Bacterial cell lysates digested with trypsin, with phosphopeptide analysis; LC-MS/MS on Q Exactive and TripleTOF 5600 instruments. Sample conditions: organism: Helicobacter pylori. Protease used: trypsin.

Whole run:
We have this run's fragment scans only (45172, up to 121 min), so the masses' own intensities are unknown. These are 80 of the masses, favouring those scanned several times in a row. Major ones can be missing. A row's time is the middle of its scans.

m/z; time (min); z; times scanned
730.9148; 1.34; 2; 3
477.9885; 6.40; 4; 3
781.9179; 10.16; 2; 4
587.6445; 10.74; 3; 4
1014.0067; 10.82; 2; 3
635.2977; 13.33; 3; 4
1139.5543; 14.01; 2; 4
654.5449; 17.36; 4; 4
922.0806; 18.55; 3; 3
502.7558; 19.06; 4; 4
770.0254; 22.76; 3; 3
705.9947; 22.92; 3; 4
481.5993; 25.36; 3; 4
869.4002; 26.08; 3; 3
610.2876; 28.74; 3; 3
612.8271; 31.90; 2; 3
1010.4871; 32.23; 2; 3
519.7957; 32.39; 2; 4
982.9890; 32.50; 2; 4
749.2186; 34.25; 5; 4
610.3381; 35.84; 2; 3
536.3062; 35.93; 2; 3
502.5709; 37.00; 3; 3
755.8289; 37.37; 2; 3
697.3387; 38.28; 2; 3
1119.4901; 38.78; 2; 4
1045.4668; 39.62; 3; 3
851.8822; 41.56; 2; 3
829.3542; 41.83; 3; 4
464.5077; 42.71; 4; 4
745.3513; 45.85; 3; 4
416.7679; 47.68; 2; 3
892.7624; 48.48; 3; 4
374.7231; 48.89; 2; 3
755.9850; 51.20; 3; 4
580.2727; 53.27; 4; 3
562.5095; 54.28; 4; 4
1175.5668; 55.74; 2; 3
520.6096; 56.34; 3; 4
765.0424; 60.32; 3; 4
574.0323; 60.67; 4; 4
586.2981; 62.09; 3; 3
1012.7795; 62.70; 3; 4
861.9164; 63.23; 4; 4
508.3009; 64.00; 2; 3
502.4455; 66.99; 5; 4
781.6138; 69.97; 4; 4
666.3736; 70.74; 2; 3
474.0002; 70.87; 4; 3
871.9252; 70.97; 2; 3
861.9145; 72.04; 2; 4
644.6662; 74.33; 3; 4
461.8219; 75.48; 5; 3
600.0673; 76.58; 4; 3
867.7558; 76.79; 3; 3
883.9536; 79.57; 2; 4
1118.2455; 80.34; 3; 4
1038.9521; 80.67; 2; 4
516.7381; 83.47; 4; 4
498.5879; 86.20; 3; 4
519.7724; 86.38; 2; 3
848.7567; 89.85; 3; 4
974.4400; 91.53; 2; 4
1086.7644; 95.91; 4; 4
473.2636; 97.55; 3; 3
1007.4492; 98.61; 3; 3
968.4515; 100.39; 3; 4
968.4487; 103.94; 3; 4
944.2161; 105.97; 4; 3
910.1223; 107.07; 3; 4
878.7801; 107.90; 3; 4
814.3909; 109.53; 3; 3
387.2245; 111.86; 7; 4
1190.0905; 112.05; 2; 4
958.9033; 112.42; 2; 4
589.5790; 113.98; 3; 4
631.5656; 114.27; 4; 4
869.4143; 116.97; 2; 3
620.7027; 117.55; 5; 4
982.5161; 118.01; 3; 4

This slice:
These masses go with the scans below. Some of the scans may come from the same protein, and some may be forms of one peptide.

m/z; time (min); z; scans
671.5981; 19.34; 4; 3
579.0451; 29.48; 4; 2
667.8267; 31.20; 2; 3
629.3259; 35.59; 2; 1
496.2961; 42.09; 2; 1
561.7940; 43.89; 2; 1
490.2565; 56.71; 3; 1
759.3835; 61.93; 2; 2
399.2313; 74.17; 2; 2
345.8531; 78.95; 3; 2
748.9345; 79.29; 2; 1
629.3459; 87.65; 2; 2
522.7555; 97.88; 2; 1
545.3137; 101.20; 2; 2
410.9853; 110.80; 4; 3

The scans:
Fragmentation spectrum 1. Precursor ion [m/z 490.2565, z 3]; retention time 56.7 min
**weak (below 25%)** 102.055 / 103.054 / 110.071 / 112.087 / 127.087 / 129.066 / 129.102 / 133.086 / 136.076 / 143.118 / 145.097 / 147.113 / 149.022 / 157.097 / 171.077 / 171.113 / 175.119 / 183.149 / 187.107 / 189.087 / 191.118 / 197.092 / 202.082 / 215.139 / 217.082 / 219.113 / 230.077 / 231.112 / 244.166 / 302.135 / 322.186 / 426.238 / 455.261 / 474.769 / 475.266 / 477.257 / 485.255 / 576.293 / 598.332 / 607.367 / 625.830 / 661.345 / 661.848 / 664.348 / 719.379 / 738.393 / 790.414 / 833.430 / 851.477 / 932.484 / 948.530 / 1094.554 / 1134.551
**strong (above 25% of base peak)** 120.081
Assignments:
- y1, 175.119
- y4, 607.367
- y7^2+, 475.266
- y9^2+, 576.293
- y10^2+, 625.830
- y11^2+, 661.345
- b2, 219.113
- y3-NH3, 477.257
- y5-NH3, 719.379
- y6-NH3, 833.430
- y9-NH3, 1134.551
- a2, 191.118
- internal AV-CO, 143.118
- internal AV, 171.113
- internal VS, 187.107
- internal VSD, 302.135
- imm(E), 102.055
- imm(R-NH3), 112.087
- imm(F), 120.081
- imm(Y), 136.076
Match: FAVSDVNELYRR
Chance of being right: 95%
From: Bifunctional DNA-directed RNA polymerase subunit beta-beta' (rpoBC, O25806)

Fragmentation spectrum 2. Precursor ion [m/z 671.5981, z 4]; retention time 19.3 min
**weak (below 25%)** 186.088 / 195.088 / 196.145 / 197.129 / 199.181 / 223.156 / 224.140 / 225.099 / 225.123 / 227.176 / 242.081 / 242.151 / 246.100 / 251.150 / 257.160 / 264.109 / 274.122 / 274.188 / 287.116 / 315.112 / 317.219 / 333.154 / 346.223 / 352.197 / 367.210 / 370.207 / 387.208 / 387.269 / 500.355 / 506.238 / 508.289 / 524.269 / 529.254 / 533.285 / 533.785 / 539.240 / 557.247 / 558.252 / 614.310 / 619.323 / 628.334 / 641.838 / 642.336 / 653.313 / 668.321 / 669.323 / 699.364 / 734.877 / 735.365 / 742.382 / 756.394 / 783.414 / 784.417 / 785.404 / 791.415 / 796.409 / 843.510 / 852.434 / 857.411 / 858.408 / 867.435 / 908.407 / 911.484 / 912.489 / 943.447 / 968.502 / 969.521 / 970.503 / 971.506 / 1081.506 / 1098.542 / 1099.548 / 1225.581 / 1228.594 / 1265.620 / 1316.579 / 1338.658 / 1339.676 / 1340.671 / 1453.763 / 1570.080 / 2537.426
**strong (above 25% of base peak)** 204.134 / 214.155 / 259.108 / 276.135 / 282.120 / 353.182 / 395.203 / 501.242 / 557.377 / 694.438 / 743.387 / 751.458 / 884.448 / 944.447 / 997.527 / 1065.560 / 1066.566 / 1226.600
Assignments:
- y2, 204.134
- y3, 317.219
- y8, 843.510
- b6, 628.334
- b7, 699.364
- b8, 756.394
- b9, 884.448
- b10, 997.527
- b9-NH3, 867.435
Match: VGDKVEAGQIIADGPSM[Carbamidomethyl]DRGELALGK
Chance of being right: 20%
Alternative assignments: VGDKVEAGQIIADGPSMD[Carbamidomethyl]RGELALGK - 15%
Positional isomers that this scan does not fully resolve.
From: a variant or close relative of Bifunctional DNA-directed RNA polymerase subunit beta-beta' (rpoBC, O25806), if the peptide is right

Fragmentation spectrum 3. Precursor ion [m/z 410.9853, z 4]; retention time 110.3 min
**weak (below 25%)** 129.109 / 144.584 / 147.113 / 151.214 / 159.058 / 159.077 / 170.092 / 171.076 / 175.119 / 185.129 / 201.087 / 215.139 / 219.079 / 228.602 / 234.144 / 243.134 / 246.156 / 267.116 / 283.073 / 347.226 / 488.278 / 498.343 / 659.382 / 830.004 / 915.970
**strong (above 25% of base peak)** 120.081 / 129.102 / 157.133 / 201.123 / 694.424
Assignments:
- y1, 147.113
- y2, 234.144
- y3, 347.226
- y6, 694.424
- y1-H2O, 129.102
- imm(F), 120.081
Match: NMALELFKPHLLSK
Chance of being right: 90%
From: Bifunctional DNA-directed RNA polymerase subunit beta-beta' (rpoBC, O25806)

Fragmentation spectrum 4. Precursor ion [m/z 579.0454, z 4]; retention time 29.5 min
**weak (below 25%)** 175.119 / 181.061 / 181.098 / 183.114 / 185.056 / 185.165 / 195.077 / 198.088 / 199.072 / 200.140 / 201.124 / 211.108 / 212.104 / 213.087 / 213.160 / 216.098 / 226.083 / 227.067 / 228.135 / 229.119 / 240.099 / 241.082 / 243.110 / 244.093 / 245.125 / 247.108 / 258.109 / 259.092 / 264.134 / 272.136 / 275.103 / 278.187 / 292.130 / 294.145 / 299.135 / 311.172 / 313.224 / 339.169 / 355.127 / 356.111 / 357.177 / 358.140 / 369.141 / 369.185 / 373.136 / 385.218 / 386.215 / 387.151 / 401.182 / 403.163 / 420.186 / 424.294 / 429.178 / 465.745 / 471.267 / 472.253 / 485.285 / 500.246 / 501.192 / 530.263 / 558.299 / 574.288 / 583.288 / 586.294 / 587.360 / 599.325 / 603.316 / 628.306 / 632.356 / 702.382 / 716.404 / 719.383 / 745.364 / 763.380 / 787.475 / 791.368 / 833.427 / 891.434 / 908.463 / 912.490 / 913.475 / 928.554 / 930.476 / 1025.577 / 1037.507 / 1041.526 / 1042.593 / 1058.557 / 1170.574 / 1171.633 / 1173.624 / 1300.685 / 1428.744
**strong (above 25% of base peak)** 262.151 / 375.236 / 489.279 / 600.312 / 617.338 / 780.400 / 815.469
Assignments: no assignments
Match: not identified

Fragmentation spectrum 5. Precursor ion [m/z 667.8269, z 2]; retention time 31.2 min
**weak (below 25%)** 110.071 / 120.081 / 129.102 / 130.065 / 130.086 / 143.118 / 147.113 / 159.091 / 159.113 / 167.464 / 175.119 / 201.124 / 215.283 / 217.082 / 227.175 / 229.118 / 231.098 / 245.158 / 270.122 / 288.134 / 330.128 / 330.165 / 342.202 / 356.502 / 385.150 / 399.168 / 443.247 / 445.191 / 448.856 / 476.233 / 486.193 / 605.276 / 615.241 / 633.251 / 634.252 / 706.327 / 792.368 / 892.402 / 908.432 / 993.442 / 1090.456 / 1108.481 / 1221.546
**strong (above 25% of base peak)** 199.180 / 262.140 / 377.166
Assignments:
- y1, 147.113
- y2, 262.140
- y3, 377.166
- y4, 476.233
- y5, 605.276
- y6, 706.327
- y7, 892.402
- y8, 993.442
- y9, 1108.481
- y10, 1221.546
- b2, 227.175
- b3, 342.202
- b4, 443.247
- y1-H2O, 129.102
- y1-NH3, 130.086
- y9-H2O, 1090.456
- a2, 199.180
- internal ID-CO, 201.124
- internal DT, 217.082
- internal ID, 229.118
- internal TE, 231.098
- internal TW-H2O, 270.122
- internal TW, 288.134
- internal VN[Deamidated]D, 330.128
- internal IDT, 330.165
- internal TEVN[Deamidated], 445.191
- imm(W), 159.091
Match: IIDTWTEVN[Deamidated]DK
Chance of being right: 99%
From: Bifunctional DNA-directed RNA polymerase subunit beta-beta' (rpoBC, O25806)

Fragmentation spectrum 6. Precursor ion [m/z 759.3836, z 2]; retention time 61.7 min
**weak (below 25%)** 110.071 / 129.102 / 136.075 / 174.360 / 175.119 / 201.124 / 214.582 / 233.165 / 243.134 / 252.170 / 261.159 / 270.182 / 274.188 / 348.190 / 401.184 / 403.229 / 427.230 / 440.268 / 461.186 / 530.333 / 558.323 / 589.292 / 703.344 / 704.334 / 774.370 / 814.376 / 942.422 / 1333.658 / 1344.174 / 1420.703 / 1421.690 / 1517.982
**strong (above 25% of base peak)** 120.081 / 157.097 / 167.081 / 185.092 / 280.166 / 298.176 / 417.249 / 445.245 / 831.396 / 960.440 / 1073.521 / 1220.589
Assignments:
- y1, 175.119
- y2, 274.188
- y3, 403.229
- y5, 589.292
- y6, 703.344
- y7, 774.370
- y8, 831.396
- y9, 960.440
- y10, 1073.521
- y11, 1220.589
- y13, 1420.703
- b2, 185.092
- b3, 298.176
- b4, 445.245
- b5, 558.323
- y8-NH3, 814.376
- y9-H2O, 942.422
- b2-H2O, 167.081
- b3-H2O, 280.166
- b4-H2O, 427.230
- a2, 157.097
- a3, 270.182
- a4, 417.249
- a5, 530.333
- internal SL, 201.124
- internal LF-CO, 233.165
- internal LE, 243.134
- internal LF, 261.159
- internal SLF, 348.190
- imm(F), 120.081
- y13 M+1, 1421.690
Match: PSLFLEGANGEEVR
Chance of being right: 99%
From: a variant or close relative of Bifunctional DNA-directed RNA polymerase subunit beta-beta' (rpoBC, O25806)

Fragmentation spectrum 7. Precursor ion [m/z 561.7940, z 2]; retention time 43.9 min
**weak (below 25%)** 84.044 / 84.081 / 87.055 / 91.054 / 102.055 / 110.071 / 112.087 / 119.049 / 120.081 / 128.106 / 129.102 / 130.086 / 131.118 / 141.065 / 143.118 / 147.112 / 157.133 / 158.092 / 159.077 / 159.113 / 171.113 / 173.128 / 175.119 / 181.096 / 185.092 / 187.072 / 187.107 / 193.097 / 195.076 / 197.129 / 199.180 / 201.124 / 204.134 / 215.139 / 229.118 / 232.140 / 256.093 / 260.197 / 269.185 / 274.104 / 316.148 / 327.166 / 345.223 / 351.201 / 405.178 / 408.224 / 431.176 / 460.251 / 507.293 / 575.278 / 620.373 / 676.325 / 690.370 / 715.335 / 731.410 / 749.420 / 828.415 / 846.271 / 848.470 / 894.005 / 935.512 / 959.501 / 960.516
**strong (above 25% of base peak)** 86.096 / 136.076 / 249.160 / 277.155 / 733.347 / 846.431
Assignments:
- y1, 175.119
- y2, 232.140
- y3, 345.223
- y4, 460.251
- y5, 575.278
- y6, 676.325
- y7, 733.347
- y8, 846.431
- b2, 277.155
- y1-NH3, 158.092
- y7-H2O, 715.335
- y8-H2O, 828.415
- a2, 249.160
- internal GT-H2O, 141.065
- internal LG-CO, 143.118
- internal GT, 159.077
- internal LG, 171.113
- internal DL-CO, 201.124
- internal DL, 229.118
- internal GTD-H2O, 256.093
- internal GTD, 274.104
- imm(L/I), 86.096
- imm(R-NH3), 112.087
- imm(Y), 136.076
Match: YLLGTDDLGR
Chance of being right: 99%
From: ABC transporter permease (EC574_00550, A0A0L6D7V0)

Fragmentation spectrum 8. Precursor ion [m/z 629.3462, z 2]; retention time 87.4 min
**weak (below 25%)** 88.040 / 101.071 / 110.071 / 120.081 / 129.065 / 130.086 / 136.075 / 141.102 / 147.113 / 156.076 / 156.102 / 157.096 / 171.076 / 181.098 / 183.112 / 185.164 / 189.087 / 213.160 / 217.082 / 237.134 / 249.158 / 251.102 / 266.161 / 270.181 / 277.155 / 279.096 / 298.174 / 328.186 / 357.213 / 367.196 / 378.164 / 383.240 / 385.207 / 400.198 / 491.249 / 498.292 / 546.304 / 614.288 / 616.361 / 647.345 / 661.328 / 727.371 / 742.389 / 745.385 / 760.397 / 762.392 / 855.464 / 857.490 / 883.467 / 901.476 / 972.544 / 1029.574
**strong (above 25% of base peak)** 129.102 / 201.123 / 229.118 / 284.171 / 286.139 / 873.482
Assignments:
- y1, 147.113
- y2, 284.171
- y3, 383.240
- y4, 546.304
- y5, 661.328
- y6, 760.397
- y7, 873.482
- y8, 972.544
- y9, 1029.574
- b2, 229.118
- b3, 286.139
- b4, 385.207
- b5, 498.292
- y1-H2O, 129.102
- y1-NH3, 130.086
- y2-H2O, 266.161
- y6-H2O, 742.389
- y7-H2O, 855.464
- b4-H2O, 367.196
- a1, 88.040
- a2, 201.123
- a4, 357.213
- internal GV, 157.096
- internal VL-CO, 185.164
- internal VL, 213.160
- internal VH, 237.134
- internal DY-CO, 251.102
- internal IGV, 270.181
- internal DY, 279.096
- internal LVD, 328.186
- internal VDY, 378.164
- internal YVH, 400.198
- internal LVDY, 491.249
- imm(H), 110.071
- imm(Y), 136.075
Match: DIGVLVDYVHK
Chance of being right: 99%
From: Bifunctional DNA-directed RNA polymerase subunit beta-beta' (rpoBC, O25806)

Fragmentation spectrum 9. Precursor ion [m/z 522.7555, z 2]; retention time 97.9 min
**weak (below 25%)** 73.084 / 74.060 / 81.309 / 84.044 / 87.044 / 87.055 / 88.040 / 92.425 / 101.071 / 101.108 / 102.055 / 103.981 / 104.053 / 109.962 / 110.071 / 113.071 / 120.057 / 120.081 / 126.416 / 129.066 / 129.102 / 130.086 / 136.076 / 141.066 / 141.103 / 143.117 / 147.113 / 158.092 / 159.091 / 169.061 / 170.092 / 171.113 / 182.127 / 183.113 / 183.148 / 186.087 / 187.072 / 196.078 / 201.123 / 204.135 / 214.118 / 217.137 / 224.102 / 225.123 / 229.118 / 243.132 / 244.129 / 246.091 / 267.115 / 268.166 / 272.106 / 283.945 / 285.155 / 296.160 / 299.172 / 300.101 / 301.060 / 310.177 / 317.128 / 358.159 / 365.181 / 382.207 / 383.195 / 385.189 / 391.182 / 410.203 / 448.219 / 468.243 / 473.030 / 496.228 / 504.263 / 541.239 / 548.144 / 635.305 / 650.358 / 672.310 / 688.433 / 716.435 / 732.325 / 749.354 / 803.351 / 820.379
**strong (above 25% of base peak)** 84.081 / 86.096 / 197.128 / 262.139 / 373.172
Assignments:
- y1, 147.113
- y2, 262.139
- y3, 391.182
- y4, 504.263
- y5, 635.305
- y6, 749.354
- y7, 820.379
- b2, 225.123
- b3, 296.160
- b4, 410.203
- b5, 541.239
- y1-H2O, 129.102
- y1-NH3, 130.086
- y2-H2O, 244.129
- y3-H2O, 373.172
- y6-NH3, 732.325
- a1, 84.044
- a2, 197.128
- a3, 268.166
- a4, 382.207
- internal AN-CO, 158.092
- internal AN, 186.087
- internal LE, 243.132
- internal NM, 246.091
- internal IAN, 299.172
- internal ANM, 317.128
- internal LED, 358.159
- imm(K-NH3), 84.081
- imm(L/I), 86.096
- imm(N), 87.055
- imm(D), 88.040
- imm(Q), 101.071
- imm(K), 101.108
- imm(E), 102.055
- imm(M), 104.053
Match: [Gln->pyro-Glu]-QIANMLEDK
Chance of being right: 99%
From: a variant or close relative of Bifunctional DNA-directed RNA polymerase subunit beta-beta' (rpoBC, O25806)

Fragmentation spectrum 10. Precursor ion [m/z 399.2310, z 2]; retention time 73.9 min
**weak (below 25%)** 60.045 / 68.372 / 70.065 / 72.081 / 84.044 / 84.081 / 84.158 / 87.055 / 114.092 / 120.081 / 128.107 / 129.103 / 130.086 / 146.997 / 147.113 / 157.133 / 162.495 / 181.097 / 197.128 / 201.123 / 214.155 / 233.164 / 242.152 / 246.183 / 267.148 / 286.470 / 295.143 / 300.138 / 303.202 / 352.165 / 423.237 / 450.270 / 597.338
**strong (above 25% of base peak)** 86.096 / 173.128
Assignments:
- y1, 147.113
- y2, 246.183
- y3, 303.202
- y4, 450.270
- y5, 597.338
- b2, 201.123
- y1-H2O, 129.103
- y1-NH3, 130.086
- a1, 60.045
- a2, 173.128
- internal FF-CO, 267.148
- internal FF, 295.143
- internal FFG, 352.165
- imm(V), 72.081
- imm(K-NH3), 84.081
- imm(L/I), 86.096
- imm(F), 120.081
Match: SLFFGVK
Chance of being right: 95%
From: VacB/RNase II family 3'-5' exoribonuclease (HG562_06125, A0AAE7P5V4)

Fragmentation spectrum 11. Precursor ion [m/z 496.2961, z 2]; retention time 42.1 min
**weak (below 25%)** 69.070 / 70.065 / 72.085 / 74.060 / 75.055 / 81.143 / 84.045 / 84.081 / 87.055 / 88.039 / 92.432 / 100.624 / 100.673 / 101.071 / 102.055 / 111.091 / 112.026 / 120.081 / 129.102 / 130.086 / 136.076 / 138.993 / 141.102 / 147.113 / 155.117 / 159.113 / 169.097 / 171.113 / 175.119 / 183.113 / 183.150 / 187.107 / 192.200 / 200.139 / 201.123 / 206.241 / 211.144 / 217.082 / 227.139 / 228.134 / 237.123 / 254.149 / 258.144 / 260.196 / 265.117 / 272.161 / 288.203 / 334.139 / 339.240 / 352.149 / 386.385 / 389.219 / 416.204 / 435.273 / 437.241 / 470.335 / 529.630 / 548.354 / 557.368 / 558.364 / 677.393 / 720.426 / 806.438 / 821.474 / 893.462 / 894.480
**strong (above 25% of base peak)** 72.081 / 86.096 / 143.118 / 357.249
Assignments:
- y1, 147.113
- y2, 260.196
- y3, 357.249
- y4, 470.335
- y5, 557.368
- y6, 720.426
- y7, 821.474
- b2, 171.113
- b3, 272.161
- y1-H2O, 129.102
- y1-NH3, 130.086
- y3-H2O, 339.240
- b3-H2O, 254.149
- a2, 143.118
- internal SI-H2O, 183.113
- internal IP-CO, 183.150
- internal SI, 201.123
- internal IP, 211.144
- internal TY-CO, 237.123
- internal TY, 265.117
- internal TYS-H2O, 334.139
- internal TYS, 352.149
- imm(P), 70.065
- imm(T), 74.060
- imm(K-NH3), 84.081
- imm(L/I), 86.096
- imm(Y), 136.076
- y5 M+1, 558.364
Match: GITYSIPLK
Chance of being right: 99%
From: Bifunctional DNA-directed RNA polymerase subunit beta-beta' (rpoBC, O25806)

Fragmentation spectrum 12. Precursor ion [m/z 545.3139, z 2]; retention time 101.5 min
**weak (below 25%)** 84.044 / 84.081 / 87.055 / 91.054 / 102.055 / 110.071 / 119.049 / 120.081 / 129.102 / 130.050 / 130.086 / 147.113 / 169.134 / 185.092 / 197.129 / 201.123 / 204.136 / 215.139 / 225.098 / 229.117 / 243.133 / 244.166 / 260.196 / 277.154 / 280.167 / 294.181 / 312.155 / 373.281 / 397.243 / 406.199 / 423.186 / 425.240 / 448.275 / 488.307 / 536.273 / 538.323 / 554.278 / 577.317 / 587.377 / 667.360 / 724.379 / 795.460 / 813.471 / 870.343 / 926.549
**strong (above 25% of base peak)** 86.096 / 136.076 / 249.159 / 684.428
Assignments:
- y1, 147.113
- y2, 260.196
- y3, 373.281
- y4, 488.307
- y5, 587.377
- y6, 684.428
- y7, 813.471
- y8, 926.549
- b2, 277.154
- b3, 406.199
- y1-H2O, 129.102
- y1-NH3, 130.086
- y7-H2O, 795.460
- a2, 249.159
- internal PV-CO, 169.134
- internal PV, 197.129
- internal DL-CO, 201.123
- internal LE-CO, 215.139
- internal DL, 229.117
- internal LE, 243.133
- internal PVD, 312.155
- internal PVDL, 425.240
- internal PVDLI, 538.323
- imm(E-H2O), 84.044
- imm(K-NH3), 84.081
- imm(L/I), 86.096
- imm(E), 102.055
- imm(Y), 136.076
Match: YLEPVDLIK
Chance of being right: 99%
From: DNA polymerase III subunit alpha (dnaE, A0ABD7CDV3)

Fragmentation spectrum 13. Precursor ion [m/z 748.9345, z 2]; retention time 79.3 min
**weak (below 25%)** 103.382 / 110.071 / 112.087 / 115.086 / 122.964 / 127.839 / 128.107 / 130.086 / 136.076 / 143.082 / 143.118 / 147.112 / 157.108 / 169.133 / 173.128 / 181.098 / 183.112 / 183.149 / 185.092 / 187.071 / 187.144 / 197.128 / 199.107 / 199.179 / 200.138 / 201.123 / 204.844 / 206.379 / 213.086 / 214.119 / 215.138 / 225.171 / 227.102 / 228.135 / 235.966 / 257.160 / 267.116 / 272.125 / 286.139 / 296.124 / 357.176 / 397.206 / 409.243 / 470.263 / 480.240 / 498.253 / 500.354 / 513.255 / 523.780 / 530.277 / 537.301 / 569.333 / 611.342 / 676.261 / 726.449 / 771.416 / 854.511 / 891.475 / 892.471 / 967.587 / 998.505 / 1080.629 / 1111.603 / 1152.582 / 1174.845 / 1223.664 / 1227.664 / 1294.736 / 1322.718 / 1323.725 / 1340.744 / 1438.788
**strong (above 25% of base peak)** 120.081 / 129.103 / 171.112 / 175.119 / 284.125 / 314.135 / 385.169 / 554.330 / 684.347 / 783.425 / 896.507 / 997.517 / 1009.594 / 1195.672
Assignments:
- y1, 175.119
- y4, 500.354
- y6, 726.449
- y8, 854.511
- y9, 967.587
- y11, 1227.664
- y12, 1340.744
- b4, 530.277
- b7, 771.416
- b9, 997.517
- b11, 1223.664
- b12, 1322.718
- y1-H2O, 157.108
- y2-NH3, 257.160
- y12-NH3, 1323.725
- b4-NH3, 513.255
- a11, 1195.672
- a12, 1294.736
- imm(R-NH3), 112.087
- b9 M+1, 998.505
Match: RLMELGAPEIIVR
Chance of being right: 99%
From: Bifunctional DNA-directed RNA polymerase subunit beta-beta' (rpoBC, O25806)

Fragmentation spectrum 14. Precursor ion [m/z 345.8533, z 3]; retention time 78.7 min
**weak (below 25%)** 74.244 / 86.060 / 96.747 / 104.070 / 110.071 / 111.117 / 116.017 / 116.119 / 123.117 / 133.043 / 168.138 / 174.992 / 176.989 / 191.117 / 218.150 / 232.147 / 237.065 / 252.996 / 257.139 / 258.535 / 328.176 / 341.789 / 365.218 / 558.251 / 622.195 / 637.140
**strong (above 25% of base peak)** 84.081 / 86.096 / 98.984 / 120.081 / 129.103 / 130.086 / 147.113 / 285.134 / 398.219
Assignments:
- y1, 147.113
- y2, 218.150
- y3, 365.218
- b2, 285.134
- b3, 398.219
- b4, 558.251
- y1-H2O, 129.103
- y1-NH3, 130.086
- a2, 257.139
- imm(K-NH3), 84.081
- imm(L/I), 86.096
- imm(H), 110.071
- imm(F), 120.081
- imm(C(cam)), 133.043
Match: FHLC[Carbamidomethyl]LFAK
Chance of being right: 99%
From: DNA polymerase III subunit alpha (dnaE, A0ABD7CDV3)

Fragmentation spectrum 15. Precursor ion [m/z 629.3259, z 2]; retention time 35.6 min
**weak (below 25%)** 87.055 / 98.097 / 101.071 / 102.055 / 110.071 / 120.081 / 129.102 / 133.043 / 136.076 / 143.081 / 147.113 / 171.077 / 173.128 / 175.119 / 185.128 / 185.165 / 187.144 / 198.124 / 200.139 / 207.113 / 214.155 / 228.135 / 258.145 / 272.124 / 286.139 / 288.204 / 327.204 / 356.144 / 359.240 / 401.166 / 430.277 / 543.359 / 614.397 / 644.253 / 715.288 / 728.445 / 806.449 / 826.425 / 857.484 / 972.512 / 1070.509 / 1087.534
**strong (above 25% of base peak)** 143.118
Assignments:
- y1, 175.119
- y2, 288.204
- y3, 359.240
- y4, 430.277
- y5, 543.359
- y6, 614.397
- y7, 728.445
- y8, 857.484
- y9, 972.512
- y10, 1087.534
- b2, 286.139
- b3, 401.166
- b5, 644.253
- b6, 715.288
- y10-NH3, 1070.509
- a1, 143.118
- a2, 258.145
- internal AA, 143.081
- internal AL, 185.128
- internal ALAA, 327.204
- imm(N), 87.055
- imm(E), 102.055
Match: [Carbamidomethyl]-IDDENALAAIR
Chance of being right: 85%
From: Bifunctional DNA-directed RNA polymerase subunit beta-beta' (rpoBC, O25806)

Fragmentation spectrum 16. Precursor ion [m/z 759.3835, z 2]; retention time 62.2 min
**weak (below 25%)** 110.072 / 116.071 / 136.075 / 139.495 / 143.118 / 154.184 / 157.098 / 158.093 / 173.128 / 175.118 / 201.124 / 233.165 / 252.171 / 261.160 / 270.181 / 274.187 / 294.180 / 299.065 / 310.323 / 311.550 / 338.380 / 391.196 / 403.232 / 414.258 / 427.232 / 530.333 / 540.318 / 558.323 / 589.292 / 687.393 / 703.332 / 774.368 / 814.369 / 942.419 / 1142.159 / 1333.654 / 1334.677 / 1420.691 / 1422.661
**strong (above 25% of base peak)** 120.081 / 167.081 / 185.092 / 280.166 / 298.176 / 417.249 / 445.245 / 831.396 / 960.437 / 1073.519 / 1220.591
The same precursor as scan 6. Shared peaks include that scan's y5, y6, y7, y8, y9, y10, y11 and y13.
Assignments:
- y1, 175.118
- y2, 274.187
- y3, 403.232
- y5, 589.292
- y6, 703.332
- y7, 774.368
- y8, 831.396
- y9, 960.437
- y10, 1073.519
- y11, 1220.591
- y13, 1420.691
- b2, 185.092
- b3, 298.176
- b4, 445.245
- b5, 558.323
- y1-NH3, 158.093
- y8-NH3, 814.369
- y9-H2O, 942.419
- b2-H2O, 167.081
- b3-H2O, 280.166
- b4-H2O, 427.232
- b5-H2O, 540.318
- a2, 157.098
- a3, 270.181
- a4, 417.249
- a5, 530.333
- internal SL-CO, 173.128
- internal SL, 201.124
- internal LF-CO, 233.165
- internal LF, 261.160
- imm(F), 120.081
Match: PSLFLEGANGEEVR
Chance of being right: 99%
From: a variant or close relative of Bifunctional DNA-directed RNA polymerase subunit beta-beta' (rpoBC, O25806)

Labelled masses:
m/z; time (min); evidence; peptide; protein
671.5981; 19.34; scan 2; VGDKVEAGQIIADGPSM[Carbamidomethyl]DRGELALGK (only a guess); a variant or close relative of rpoBC, if the peptide is right
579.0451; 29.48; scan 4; not assigned; -
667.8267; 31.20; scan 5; IIDTWTEVN[Deamidated]DK; rpoBC
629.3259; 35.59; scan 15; [Carbamidomethyl]-IDDENALAAIR; rpoBC
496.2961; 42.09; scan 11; GITYSIPLK; rpoBC
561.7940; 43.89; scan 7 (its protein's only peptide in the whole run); YLLGTDDLGR; ABC transporter permease (A0A0L6D7V0) (rests on one peptide)
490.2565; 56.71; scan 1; FAVSDVNELYRR; rpoBC
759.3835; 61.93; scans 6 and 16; PSLFLEGANGEEVR; a variant or close relative of rpoBC
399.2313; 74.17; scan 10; SLFFGVK; VacB/RNase II family 3'-5' exoribonuclease (A0AAE7P5V4)
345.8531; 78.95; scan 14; FHLC[Carbamidomethyl]LFAK; dnaE
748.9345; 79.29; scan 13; RLMELGAPEIIVR; rpoBC
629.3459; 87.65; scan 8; DIGVLVDYVHK; rpoBC
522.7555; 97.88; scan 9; [Gln->pyro-Glu]-QIANMLEDK; a variant or close relative of rpoBC
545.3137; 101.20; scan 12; YLEPVDLIK; dnaE
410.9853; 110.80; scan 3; NMALELFKPHLLSK; rpoBC

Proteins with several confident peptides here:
- Scans 1, 3, 5, 6, 8, 9, 11, 13, 15 and 16: 9 peptides of Bifunctional DNA-directed RNA polymerase subunit beta-beta' (rpoBC, O25806) or of its close relatives. Scan 2 may belong here too.
- Scans 12 and 14: 2 peptides of DNA polymerase III subunit alpha (dnaE, A0ABD7CDV3). These scans cover residues 88-95 and 580-588 of its 1211 residues.